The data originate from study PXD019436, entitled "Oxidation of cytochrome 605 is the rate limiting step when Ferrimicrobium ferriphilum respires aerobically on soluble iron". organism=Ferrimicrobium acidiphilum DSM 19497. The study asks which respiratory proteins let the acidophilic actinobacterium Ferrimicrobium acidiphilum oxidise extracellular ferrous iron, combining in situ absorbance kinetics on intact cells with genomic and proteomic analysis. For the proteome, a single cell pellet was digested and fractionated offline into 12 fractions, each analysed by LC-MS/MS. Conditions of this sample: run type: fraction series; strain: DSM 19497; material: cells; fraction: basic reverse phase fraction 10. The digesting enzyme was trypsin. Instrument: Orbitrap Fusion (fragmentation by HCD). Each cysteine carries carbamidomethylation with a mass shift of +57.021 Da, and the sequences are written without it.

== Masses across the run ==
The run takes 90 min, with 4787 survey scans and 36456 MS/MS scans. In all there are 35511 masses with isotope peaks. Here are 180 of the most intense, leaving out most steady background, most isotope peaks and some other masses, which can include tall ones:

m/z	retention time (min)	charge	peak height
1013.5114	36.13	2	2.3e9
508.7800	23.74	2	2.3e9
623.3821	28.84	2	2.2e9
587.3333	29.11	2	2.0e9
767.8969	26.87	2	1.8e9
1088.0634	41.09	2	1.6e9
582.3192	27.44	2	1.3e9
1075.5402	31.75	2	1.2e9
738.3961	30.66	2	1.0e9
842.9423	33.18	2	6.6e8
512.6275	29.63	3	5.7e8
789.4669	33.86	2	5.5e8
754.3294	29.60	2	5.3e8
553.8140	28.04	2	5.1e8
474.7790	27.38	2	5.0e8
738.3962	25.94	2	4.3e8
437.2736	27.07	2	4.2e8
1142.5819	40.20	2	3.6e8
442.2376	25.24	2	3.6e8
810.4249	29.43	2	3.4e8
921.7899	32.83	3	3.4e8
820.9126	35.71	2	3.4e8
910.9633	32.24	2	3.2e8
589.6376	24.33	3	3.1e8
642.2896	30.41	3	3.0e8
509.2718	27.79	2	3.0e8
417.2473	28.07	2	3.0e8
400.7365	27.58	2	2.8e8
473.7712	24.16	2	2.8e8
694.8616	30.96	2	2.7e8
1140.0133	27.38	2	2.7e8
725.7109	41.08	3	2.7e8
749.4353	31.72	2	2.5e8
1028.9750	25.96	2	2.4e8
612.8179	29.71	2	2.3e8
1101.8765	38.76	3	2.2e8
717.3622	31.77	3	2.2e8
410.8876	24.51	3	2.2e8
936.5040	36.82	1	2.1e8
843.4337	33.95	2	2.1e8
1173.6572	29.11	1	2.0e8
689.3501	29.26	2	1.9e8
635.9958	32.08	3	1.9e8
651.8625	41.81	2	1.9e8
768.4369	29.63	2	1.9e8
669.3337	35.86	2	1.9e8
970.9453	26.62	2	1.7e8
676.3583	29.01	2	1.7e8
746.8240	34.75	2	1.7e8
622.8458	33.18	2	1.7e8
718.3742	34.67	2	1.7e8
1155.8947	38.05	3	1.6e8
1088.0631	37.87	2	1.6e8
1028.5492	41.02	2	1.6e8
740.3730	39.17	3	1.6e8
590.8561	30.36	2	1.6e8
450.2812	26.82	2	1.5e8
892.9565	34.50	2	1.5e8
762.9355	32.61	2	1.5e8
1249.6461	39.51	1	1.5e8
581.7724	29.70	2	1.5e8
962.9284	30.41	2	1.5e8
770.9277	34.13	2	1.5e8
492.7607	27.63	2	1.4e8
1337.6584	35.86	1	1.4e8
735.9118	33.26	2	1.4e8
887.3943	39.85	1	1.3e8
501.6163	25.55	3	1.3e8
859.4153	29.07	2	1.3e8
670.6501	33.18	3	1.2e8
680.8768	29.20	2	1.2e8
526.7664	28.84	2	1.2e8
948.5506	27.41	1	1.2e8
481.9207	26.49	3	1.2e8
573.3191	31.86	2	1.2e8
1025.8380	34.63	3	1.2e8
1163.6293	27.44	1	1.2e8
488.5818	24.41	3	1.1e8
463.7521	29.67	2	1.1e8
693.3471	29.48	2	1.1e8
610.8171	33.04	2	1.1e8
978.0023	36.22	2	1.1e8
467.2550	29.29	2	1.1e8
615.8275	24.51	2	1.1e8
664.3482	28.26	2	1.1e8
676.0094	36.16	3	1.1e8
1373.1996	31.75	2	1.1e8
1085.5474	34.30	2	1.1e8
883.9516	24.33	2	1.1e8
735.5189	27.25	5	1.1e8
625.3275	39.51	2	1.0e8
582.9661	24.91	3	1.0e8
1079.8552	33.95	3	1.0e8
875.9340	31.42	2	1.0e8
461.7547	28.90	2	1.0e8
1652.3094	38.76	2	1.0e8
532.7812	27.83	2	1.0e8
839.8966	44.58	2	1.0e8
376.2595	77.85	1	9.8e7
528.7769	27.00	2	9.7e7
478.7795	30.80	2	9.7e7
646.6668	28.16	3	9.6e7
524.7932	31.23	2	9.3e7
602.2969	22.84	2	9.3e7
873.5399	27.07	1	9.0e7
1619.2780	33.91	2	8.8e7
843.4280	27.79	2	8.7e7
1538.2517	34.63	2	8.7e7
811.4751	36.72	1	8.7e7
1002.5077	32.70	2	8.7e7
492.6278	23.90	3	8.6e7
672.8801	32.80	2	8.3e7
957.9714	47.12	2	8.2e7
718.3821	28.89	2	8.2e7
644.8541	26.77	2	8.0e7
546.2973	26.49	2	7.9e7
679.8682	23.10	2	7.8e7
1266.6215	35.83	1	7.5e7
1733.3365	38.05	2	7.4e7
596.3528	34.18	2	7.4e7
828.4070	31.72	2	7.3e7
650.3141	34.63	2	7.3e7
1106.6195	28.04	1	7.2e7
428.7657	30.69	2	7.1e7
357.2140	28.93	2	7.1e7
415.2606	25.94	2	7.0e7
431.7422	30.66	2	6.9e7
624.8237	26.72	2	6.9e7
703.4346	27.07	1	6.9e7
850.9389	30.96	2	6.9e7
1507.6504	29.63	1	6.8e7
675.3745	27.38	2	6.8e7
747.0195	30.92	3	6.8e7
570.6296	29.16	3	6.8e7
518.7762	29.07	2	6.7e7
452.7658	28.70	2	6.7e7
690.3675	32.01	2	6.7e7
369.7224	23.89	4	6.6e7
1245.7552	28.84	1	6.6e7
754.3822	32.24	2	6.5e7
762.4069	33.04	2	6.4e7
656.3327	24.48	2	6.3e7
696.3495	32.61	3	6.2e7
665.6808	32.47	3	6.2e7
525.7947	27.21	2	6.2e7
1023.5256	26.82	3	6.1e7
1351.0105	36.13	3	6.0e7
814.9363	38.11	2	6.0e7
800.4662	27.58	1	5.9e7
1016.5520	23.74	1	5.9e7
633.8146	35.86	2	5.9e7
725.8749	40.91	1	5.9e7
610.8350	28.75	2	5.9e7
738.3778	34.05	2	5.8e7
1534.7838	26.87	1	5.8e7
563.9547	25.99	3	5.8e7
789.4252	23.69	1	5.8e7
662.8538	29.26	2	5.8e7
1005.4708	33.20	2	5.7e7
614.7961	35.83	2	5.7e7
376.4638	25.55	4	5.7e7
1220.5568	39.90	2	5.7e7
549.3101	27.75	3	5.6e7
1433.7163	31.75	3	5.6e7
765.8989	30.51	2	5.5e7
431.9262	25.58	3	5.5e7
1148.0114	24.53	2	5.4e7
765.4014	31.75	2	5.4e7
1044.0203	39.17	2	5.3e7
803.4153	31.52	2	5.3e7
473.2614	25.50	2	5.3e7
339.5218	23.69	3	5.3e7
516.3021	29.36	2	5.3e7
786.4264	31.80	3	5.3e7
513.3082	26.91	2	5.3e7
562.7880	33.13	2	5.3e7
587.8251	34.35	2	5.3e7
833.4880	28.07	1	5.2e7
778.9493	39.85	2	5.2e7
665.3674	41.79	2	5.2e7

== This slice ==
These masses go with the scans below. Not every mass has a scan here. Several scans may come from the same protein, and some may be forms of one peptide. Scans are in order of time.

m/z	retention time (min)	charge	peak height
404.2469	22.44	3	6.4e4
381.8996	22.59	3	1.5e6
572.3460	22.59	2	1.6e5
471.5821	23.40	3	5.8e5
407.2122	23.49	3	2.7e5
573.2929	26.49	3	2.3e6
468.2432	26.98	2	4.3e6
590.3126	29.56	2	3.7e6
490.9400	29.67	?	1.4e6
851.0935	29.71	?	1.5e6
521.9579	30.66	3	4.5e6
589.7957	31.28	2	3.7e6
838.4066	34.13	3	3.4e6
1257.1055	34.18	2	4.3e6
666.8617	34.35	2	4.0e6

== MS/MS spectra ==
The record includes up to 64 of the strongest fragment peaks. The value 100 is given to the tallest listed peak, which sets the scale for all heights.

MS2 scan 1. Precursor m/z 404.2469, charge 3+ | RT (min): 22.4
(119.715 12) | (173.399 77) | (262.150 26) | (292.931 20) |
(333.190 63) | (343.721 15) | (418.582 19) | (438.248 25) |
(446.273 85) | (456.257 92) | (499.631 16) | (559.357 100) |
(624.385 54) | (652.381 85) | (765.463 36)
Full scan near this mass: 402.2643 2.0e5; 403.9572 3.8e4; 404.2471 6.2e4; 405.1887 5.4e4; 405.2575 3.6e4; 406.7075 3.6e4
Call: RPTTPVLIASR 99%
Labelled peaks: y2+ at 262.150, y3+ at 333.190, b4-H2O+ at 438.248, y4+ at 446.273, b4+ at 456.257, y5+ at 559.357, a6+ at 624.385, b6+ at 652.381, b7+ at 765.463

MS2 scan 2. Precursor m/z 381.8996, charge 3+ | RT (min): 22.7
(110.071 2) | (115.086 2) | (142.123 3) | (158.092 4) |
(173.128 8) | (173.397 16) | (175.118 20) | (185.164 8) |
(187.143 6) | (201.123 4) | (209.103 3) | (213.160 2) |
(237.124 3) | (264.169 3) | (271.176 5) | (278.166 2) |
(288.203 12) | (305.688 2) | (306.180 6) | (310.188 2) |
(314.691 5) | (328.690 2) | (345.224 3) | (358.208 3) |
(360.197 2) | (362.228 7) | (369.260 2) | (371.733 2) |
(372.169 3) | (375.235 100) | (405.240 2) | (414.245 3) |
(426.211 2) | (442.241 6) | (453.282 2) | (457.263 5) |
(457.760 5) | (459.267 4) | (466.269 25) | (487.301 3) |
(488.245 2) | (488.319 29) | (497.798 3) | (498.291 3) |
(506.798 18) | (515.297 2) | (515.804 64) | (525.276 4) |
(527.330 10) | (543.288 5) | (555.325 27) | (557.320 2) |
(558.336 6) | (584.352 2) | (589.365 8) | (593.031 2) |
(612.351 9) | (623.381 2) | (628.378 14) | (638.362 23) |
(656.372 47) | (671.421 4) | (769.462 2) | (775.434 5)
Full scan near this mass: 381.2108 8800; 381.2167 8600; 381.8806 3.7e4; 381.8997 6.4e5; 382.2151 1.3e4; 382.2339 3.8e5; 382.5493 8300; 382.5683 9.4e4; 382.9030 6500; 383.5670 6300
Call: LVRGETLSLR 99%
Labelled peaks: y1-NH3+ at 158.092, int. LS-CO at 173.128, y1+ at 175.118, a2+ at 185.164, int. LS at 201.123, b2+ at 213.160, y2-NH3+ at 271.176, b5++ at 278.166, y2+ at 288.203, b6++ at 328.690, y3-NH3+ at 358.208, b3+ at 369.260, y3+ at 375.235, int. VRGE at 442.241, y8-H2O++ at 457.263, y8-NH3++ at 457.760, y8++ at 466.269, y4+ at 488.319, y9-H2O++ at 506.798, y9++ at 515.804, a5+ at 527.330, b5+ at 555.325, y5+ at 589.365, a6+ at 628.378, b6-H2O+ at 638.362, b6+ at 656.372, b7+ at 769.462, y7+ at 775.434

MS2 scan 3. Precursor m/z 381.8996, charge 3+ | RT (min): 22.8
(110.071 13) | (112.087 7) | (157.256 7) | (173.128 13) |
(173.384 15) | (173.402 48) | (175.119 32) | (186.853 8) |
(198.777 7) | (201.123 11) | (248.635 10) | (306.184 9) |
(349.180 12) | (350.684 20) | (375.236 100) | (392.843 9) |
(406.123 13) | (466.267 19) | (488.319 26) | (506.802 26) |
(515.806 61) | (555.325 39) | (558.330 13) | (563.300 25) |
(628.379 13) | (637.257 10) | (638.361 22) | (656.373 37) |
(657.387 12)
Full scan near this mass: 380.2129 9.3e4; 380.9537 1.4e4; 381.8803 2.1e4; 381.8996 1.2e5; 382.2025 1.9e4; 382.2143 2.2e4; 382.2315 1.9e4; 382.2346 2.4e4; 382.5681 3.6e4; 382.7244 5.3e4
Same precursor as scan 2 and at about the same time. The peaks in common include scan 2's b5+, b6+, y1+, y3+, y4+, y8++ and y9++.
Call: LVRGETLSLR 99%
Labelled peaks: imm. R-NH3 at 112.087, int. LS-CO at 173.128, y1+ at 175.119, int. LS at 201.123, y3+ at 375.236, y8++ at 466.267, y4+ at 488.319, y9-H2O++ at 506.802, y9++ at 515.806, b5+ at 555.325, a6+ at 628.379, b6-H2O+ at 638.361, b6+ at 656.373

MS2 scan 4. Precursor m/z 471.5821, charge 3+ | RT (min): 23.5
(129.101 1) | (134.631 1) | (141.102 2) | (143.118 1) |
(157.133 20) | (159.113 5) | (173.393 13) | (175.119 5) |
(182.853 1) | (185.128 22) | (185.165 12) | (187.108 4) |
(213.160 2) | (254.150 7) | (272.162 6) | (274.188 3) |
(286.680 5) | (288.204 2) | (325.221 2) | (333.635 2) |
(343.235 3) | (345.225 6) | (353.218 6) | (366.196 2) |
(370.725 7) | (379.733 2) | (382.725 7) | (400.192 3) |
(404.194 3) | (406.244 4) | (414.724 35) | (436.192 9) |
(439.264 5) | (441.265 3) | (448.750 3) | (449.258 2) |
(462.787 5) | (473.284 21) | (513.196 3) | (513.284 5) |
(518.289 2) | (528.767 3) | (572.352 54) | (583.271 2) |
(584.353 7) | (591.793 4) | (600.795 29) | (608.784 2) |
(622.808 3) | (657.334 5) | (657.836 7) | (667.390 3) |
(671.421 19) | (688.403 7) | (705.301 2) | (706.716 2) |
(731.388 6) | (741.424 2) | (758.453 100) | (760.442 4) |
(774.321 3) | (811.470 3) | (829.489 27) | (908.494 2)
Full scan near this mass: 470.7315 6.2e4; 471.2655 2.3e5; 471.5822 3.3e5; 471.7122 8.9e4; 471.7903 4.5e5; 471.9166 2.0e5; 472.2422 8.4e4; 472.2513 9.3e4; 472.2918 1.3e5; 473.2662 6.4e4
Call: VIGSCHAGLTQ[Deamidated]LR 85%
Labelled peaks: y1+ at 175.119, a2+ at 185.165, b2+ at 213.160, y2+ at 288.204, y8++ at 448.750, y4+ at 518.289, y9++ at 528.767, y11-H2O++ at 591.793, y11++ at 600.795, y12++ at 657.334, y12++ iso1 at 657.836, y6+ at 688.403, y7-H2O+ at 741.424

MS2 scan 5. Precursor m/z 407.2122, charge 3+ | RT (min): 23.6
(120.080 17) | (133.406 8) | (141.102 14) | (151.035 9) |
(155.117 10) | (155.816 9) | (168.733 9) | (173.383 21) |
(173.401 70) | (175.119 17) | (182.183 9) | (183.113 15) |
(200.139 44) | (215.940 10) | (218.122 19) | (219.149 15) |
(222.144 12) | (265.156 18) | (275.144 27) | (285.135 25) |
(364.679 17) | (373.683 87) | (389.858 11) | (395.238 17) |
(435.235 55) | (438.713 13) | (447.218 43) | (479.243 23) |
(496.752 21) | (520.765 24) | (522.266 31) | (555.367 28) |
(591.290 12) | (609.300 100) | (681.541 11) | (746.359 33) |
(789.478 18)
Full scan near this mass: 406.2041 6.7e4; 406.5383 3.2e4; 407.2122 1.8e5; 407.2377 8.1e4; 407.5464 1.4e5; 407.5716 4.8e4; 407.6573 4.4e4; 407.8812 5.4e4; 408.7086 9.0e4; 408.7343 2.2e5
Call: NLVFHSSPYR 99%
Labelled peaks: imm. F at 120.080, y1+ at 175.119, a2+ at 200.139, y3++ at 218.122, int. FH at 285.135, y6-H2O++ at 364.679, y6++ at 373.683, y3+ at 435.235, y7++ at 447.218, y8++ at 496.752, y4+ at 522.266, y5-H2O+ at 591.290, y5+ at 609.300, y6+ at 746.359

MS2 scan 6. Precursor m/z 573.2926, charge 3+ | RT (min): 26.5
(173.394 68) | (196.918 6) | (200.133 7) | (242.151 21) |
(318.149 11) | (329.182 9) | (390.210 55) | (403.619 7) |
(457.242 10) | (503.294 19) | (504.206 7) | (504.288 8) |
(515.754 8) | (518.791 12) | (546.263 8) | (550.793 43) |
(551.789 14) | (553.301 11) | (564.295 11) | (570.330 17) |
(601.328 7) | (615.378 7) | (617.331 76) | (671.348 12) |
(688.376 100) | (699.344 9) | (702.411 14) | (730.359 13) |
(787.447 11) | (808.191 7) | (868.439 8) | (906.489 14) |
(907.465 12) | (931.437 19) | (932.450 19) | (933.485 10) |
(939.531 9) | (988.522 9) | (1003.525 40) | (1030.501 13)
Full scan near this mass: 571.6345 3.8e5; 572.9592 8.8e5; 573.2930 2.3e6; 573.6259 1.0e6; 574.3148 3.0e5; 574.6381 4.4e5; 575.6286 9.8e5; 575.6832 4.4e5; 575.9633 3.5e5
Call: LQSQLCSNVANISQR 99%
Labelled peaks: b2+ at 242.151, b3+ at 329.182, y3+ at 390.210, b4+ at 457.242, y4+ at 503.294, b5-NH3+ at 553.301, b5+ at 570.330, y5+ at 617.331, y6-NH3+ at 671.348, y6+ at 688.376, b6+ at 730.359, y7+ at 787.447, b8+ at 931.437, y9+ at 988.522, b9+ at 1030.501

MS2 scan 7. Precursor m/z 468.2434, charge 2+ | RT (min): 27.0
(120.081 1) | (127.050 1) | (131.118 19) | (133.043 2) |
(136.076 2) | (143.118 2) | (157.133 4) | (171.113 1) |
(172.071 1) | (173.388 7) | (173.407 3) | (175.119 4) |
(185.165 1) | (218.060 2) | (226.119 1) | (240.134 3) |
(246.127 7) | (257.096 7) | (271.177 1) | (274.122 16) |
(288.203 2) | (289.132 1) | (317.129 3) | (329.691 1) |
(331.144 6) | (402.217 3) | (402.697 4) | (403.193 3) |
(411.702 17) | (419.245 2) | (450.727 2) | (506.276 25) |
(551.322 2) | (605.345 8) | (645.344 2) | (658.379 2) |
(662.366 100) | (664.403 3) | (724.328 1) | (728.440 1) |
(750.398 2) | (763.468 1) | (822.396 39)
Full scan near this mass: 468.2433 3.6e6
Call: LCGVSMLR 99%
Labelled peaks: imm. C(cam) at 133.043, y1+ at 175.119, int. CG at 218.060, a2+ at 246.127, y2-NH3+ at 271.177, b2+ at 274.122, y2+ at 288.203, int. CGV at 317.129, b3+ at 331.144, y3-NH3+ at 402.217, y7-H2O++ at 402.697, y7-NH3++ at 403.193, y7++ at 411.702, y3+ at 419.245, y4+ at 506.276, y5+ at 605.345, y6-NH3+ at 645.344, y6+ at 662.366, y7+ at 822.396

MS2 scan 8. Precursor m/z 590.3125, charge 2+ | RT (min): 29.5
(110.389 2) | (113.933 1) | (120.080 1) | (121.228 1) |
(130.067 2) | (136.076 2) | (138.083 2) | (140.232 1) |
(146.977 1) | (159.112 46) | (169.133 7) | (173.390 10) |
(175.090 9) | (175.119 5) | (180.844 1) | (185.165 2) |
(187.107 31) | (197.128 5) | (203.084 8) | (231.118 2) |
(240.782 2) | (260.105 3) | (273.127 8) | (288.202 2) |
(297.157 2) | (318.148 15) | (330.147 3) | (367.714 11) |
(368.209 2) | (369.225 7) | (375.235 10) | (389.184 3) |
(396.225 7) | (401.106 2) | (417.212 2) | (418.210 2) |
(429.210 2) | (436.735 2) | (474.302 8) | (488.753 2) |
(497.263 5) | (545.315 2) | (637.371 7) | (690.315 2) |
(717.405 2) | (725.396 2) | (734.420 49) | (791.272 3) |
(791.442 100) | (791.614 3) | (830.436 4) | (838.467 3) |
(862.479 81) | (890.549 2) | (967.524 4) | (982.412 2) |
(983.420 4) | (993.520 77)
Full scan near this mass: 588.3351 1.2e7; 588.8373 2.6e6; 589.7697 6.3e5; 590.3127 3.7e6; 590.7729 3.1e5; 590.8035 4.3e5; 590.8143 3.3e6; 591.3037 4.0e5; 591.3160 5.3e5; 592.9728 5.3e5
Call: SVMAGPYVSIR 99%
Labelled peaks: imm. Y at 136.076, a2+ at 159.112, int. MA-CO at 175.090, y1+ at 175.119, b2+ at 187.107, int. MA at 203.084, int. VM at 231.118, int. MAG at 260.105, y2+ at 288.202, b3+ at 318.148, y6++ at 367.714, y3+ at 375.235, b4+ at 389.184, y7++ at 396.225, int. GPYV at 417.212, y4+ at 474.302, y9-NH3++ at 488.753, y9++ at 497.263, y5+ at 637.371, y6+ at 734.420, y7+ at 791.442, y8+ at 862.479, y9+ at 993.520

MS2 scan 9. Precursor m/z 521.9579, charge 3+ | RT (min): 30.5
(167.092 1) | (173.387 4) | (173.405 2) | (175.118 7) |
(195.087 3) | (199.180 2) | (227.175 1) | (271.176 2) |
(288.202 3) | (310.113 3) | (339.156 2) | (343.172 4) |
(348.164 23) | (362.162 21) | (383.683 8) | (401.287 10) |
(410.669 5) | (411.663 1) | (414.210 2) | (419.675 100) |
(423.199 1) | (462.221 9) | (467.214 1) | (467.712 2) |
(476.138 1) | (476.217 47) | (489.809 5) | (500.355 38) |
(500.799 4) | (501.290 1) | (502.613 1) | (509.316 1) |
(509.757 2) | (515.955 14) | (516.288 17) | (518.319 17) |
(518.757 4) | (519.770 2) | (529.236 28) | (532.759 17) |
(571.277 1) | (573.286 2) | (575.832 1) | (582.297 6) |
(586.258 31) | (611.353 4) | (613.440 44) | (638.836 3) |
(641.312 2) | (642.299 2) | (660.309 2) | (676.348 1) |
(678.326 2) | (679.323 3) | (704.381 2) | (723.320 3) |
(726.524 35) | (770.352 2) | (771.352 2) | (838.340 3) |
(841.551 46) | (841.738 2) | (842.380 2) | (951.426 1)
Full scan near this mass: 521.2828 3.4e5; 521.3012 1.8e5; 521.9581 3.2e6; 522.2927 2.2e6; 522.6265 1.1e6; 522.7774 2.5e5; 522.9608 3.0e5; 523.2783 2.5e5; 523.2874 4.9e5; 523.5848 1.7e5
Call: RADADGHDLIVLLR 99%
Labelled peaks: int. GH-CO at 167.092, y1+ at 175.118, int. GH at 195.087, int. LI-CO at 199.180, int. LI at 227.175, y2-NH3+ at 271.176, y2+ at 288.202, int. DGH at 310.113, b3+ at 343.172, b7++ at 362.162, y3+ at 401.287, b8-H2O++ at 410.669, b4+ at 414.210, b8++ at 419.675, int. GHDL at 423.199, b9-H2O++ at 467.214, b9++ at 476.217, y8++ at 489.809, y4+ at 500.355, y9-H2O++ at 509.316, parent-H2O+++ at 515.955, parent-H2O+++ iso1 at 516.288, y9++ at 518.319, b5+ at 529.236, b10++ at 532.759, b11-H2O++ at 573.286, y10++ at 575.832, b11++ at 582.297, b6+ at 586.258, y11++ at 611.353, y5+ at 613.440, b12++ at 638.836, y13++ at 704.381, b7+ at 723.320, y6+ at 726.524, b8+ at 838.340, y7+ at 841.551, b9+ at 951.426

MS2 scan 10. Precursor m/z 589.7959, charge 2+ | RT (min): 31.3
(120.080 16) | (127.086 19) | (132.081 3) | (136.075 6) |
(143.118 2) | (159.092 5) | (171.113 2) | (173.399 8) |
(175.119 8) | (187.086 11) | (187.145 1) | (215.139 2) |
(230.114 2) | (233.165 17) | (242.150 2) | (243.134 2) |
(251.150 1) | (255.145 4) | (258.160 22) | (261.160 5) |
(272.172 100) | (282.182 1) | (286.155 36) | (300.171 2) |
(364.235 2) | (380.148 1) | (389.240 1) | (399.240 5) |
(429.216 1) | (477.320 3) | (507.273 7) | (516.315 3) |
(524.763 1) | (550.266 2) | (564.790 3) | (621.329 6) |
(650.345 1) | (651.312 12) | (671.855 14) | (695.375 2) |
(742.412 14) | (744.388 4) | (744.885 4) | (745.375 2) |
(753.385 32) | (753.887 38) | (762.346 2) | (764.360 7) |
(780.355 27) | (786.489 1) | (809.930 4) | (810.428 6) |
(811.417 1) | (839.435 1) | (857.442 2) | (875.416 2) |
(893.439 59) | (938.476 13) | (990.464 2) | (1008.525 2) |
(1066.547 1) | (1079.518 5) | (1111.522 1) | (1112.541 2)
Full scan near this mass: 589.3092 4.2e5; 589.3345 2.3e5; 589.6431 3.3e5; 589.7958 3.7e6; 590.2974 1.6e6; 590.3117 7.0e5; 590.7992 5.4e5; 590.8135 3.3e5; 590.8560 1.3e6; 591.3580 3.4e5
Call: VWLETYDPR 99%
Labelled peaks: imm. Y at 136.075, imm. W at 159.092, y1+ at 175.119, int. LE-CO at 215.139, int. LE at 243.134, y2-NH3+ at 255.145, a2+ at 258.160, y2+ at 272.172, b2+ at 286.155, int. WL at 300.171, int. TYD at 380.148, b3+ at 399.240, int. WLE at 429.216, y4+ at 550.266, y5+ at 651.312, y6-H2O+ at 762.346, y6+ at 780.355, y7+ at 893.439, y8+ at 1079.518

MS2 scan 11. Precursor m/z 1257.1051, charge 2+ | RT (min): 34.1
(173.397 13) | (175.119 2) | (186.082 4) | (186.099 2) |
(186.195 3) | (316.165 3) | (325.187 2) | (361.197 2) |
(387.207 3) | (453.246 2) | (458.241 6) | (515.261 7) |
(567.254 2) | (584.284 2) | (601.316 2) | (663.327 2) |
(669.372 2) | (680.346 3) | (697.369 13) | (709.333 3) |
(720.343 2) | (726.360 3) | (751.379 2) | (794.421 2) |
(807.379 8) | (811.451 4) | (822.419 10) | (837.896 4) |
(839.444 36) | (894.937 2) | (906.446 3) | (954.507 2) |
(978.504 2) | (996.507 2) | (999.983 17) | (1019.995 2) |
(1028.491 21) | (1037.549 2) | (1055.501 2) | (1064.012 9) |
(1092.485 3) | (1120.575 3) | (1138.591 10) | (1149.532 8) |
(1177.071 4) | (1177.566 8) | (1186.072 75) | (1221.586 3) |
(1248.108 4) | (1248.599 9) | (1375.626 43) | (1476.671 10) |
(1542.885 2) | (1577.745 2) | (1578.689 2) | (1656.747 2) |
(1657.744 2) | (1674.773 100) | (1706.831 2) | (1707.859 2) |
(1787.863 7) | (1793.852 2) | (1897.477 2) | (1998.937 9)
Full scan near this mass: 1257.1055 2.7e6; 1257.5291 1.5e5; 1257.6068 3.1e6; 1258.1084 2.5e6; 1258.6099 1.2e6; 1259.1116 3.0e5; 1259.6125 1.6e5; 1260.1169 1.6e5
Call: AAPFAGPNLPTTPEGGEVSGSGSAWR 99%
Labelled peaks: y1+ at 175.119, int. APF at 316.165, int. PNL at 325.187, y2+ at 361.197, b4+ at 387.207, b5+ at 458.241, b6+ at 515.261, int. PFAGPN at 584.284, y6+ at 663.327, b8-NH3+ at 709.333, y7+ at 720.343, b8+ at 726.360, y8+ at 807.379, a9+ at 811.451, b9-NH3+ at 822.419, y17++ at 837.896, b9+ at 839.444, y9+ at 906.446, y20++ at 999.983, y21++ at 1028.491, b11+ at 1037.549, y22-NH3++ at 1055.501, y22++ at 1064.012, b12-H2O+ at 1120.575, b12+ at 1138.591, y12+ at 1149.532, y24-H2O++ at 1177.071, y24-NH3++ at 1177.566, y24++ at 1186.072, y25++ at 1221.586, parent-H2O++ at 1248.108, parent-NH3++ at 1248.599, y14+ at 1375.626, y15+ at 1476.671, y17-H2O+ at 1656.747, y17-NH3+ at 1657.744, y17+ at 1674.773, b18+ at 1706.831, y18+ at 1787.863, b19+ at 1793.852, y20+ at 1998.937

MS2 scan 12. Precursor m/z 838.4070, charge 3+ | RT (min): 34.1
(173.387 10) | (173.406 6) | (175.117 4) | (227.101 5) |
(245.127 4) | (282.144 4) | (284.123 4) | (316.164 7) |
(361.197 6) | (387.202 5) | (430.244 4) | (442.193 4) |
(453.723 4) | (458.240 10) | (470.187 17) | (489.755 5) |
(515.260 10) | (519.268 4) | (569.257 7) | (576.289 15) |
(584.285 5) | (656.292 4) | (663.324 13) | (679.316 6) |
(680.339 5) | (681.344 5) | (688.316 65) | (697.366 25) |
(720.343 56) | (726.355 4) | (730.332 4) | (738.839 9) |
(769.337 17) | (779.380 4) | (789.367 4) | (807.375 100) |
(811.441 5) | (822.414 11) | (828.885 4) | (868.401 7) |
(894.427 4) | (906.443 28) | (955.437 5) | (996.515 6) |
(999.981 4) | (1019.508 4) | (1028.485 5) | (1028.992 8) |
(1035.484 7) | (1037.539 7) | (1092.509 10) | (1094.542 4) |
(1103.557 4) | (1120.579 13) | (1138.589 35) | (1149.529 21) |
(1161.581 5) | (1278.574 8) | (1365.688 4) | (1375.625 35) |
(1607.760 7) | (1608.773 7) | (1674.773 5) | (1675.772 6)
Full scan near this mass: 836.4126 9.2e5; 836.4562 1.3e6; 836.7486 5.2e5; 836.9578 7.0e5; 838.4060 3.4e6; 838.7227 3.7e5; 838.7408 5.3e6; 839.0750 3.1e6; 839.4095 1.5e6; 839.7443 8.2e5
The same neutral mass as scan 11, in a different charge state and at about the same time. The peaks in common include scan 11's y7+, y8+, y9+, y12+, y14+, y17+, y20++ and y21++.
Call: AAPFAGPNLPTTPEGGEVSGSGSAWR 99%
Labelled peaks: y1+ at 175.117, int. PE at 227.101, int. PF at 245.127, int. PEG at 284.123, int. APF at 316.164, y2+ at 361.197, b4+ at 387.202, a5+ at 430.244, y9++ at 453.723, b5+ at 458.240, int. PEGGE at 470.187, b6+ at 515.260, y4+ at 519.268, int. PEGGEV at 569.257, y5+ at 576.289, int. PFAGPN at 584.285, y6+ at 663.324, y14-H2O++ at 679.316, y14++ at 688.316, y7+ at 720.343, b8+ at 726.355, y15-NH3++ at 730.332, y15++ at 738.839, y16++ at 789.367, y8+ at 807.375, b9-NH3+ at 822.414, y17-H2O++ at 828.885, y18++ at 894.427, y9+ at 906.443, y20++ at 999.981, y21++ at 1028.485, y21++ iso1 at 1028.992, y10+ at 1035.484, b11+ at 1037.539, y11+ at 1092.509, b12-H2O+ at 1120.579, b12+ at 1138.589, y12+ at 1149.529, y13+ at 1278.574, y14+ at 1375.625, b17+ at 1607.760, b17+ iso1 at 1608.773, y17+ at 1674.773, y17+ iso1 at 1675.772

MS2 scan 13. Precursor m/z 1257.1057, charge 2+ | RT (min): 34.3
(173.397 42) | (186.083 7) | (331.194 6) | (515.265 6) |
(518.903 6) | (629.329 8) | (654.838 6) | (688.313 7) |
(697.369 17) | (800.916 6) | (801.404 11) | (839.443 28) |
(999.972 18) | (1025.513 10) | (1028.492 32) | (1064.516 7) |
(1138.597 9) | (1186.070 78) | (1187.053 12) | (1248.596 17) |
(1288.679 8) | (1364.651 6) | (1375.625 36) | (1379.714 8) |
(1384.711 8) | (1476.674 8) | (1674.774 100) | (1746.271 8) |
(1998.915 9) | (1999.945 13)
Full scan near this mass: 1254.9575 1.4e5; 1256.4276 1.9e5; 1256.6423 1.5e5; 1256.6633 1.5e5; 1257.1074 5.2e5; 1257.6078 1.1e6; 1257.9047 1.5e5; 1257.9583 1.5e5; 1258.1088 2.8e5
The same precursor as scan 11 and at about the same time. The peaks in common include that scan's b9+, b12+, y14+, y15+, y17+, y20++, y21++ and y24++.
Call: AAPFAGPNLPTTPEGGEVSGSGSAWR 60%
Labelled peaks: b6+ at 515.265, y14++ at 688.313, b9+ at 839.443, y20++ at 999.972, y21++ at 1028.492, b12+ at 1138.597, y24++ at 1186.070, parent-NH3++ at 1248.596, y14+ at 1375.625, y15+ at 1476.674, y17+ at 1674.774

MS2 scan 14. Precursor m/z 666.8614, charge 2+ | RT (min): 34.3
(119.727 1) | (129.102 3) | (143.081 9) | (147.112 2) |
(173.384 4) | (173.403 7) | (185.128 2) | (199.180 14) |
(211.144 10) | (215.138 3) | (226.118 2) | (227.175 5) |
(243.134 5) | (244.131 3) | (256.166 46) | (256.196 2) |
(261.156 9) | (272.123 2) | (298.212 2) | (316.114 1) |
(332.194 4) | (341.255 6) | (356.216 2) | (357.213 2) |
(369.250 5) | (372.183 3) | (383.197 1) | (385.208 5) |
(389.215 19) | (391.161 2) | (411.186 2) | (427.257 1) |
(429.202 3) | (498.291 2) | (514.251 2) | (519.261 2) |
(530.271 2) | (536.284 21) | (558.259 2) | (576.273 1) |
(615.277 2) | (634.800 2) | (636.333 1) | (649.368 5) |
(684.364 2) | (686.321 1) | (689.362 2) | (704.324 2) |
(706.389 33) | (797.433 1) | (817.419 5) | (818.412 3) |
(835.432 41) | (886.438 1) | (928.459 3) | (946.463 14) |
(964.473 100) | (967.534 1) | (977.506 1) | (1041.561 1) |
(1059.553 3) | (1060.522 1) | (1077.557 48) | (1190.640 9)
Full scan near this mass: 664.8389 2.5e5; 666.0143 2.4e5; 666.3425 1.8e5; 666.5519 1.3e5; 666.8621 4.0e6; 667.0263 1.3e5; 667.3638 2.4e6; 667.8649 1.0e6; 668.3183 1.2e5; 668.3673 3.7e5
Call: AALIEEGLFGANK 99%
Labelled peaks: y1-H2O+ at 129.102, b2+ at 143.081, y1+ at 147.112, int. AL at 185.128, int. LI-CO at 199.180, int. IE-CO at 215.138, int. LI at 227.175, int. IE at 243.134, y2-NH3+ at 244.131, b3+ at 256.166, y2+ at 261.156, int. ALI at 298.212, int. EEG at 316.114, y3+ at 332.194, a4+ at 341.255, int. LIE at 356.216, b4+ at 369.250, y4+ at 389.215, int. ALIE at 427.257, b5+ at 498.291, y5-NH3+ at 519.261, y10-H2O++ at 530.271, y5+ at 536.284, y6+ at 649.368, b7+ at 684.364, y7-NH3+ at 689.362, y7+ at 706.389, b8+ at 797.433, y8-H2O+ at 817.419, y8-NH3+ at 818.412, y8+ at 835.432, y9-H2O+ at 946.463, y9+ at 964.473, y10-H2O+ at 1059.553, y10-NH3+ at 1060.522, y10+ at 1077.557, y11+ at 1190.640

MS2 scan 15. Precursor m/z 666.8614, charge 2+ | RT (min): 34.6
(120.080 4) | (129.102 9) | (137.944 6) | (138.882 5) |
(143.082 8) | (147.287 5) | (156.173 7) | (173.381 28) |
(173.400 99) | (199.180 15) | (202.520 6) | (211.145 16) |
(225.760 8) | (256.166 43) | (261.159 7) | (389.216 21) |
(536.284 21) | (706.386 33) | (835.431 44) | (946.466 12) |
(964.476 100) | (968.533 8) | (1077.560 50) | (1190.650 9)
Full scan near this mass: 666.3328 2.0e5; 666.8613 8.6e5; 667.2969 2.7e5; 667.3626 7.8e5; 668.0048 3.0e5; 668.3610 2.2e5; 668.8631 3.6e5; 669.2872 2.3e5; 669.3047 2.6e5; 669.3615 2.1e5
Same precursor as scan 14 and at about the same time. Shared peaks include that scan's y2+, y4+, y5+, y7+, y8+, y9+, y10+ and y11+.
Call: AALIEEGLFGANK 99%
Labelled peaks: imm. F at 120.080, y1-H2O+ at 129.102, b2+ at 143.082, b3+ at 256.166, y2+ at 261.159, y4+ at 389.216, y5+ at 536.284, y7+ at 706.386, y8+ at 835.431, y9-H2O+ at 946.466, y9+ at 964.476, y10+ at 1077.560, y11+ at 1190.650

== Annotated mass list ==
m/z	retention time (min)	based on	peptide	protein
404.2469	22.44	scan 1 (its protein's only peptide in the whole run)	RPTTPVLIASR	cbiH (rests on one peptide)
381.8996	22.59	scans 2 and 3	LVRGETLSLR	oppC2
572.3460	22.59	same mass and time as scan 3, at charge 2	LVRGETLSLR	oppC2
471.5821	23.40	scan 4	VIGSCHAGLTQ[Deamidated]LR	xseA
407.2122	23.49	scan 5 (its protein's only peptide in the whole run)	NLVFHSSPYR	galT (rests on one peptide)
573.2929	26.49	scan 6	LQSQLCSNVANISQR	Aminotransferase (A0A0D8FWK7)
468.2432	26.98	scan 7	LCGVSMLR	glmU2
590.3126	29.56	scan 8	SVMAGPYVSIR	glmU2
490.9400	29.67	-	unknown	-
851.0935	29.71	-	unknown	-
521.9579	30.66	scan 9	RADADGHDLIVLLR	xseA
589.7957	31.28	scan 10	VWLETYDPR	xseA
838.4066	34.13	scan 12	AAPFAGPNLPTTPEGGEVSGSGSAWR	oppC2
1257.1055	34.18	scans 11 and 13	AAPFAGPNLPTTPEGGEVSGSGSAWR	oppC2
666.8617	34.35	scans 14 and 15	AALIEEGLFGANK	xseA

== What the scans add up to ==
- Scans 2, 3, 11 and 12: 2 peptides of Oligopeptide transport system permease protein OppC (oppC2, A0A0D8FYW6). These scans cover residues 16-41 and 193-202 of its 316 residues. Scan 13 may belong here too.
- Scans 4, 9, 10, 14 and 15: 4 peptides of Exodeoxyribonuclease 7 large subunit (xseA, A0A0D8FT59). These scans cover residues 131-143, 203-216, 314-326 and 399-407 of its 457 residues.
- Scans 7 and 8: 2 peptides of Bifunctional protein GlmU (glmU2, A0A0D8FUV3). These scans cover residues 28-35 and 337-347 of its 365 residues.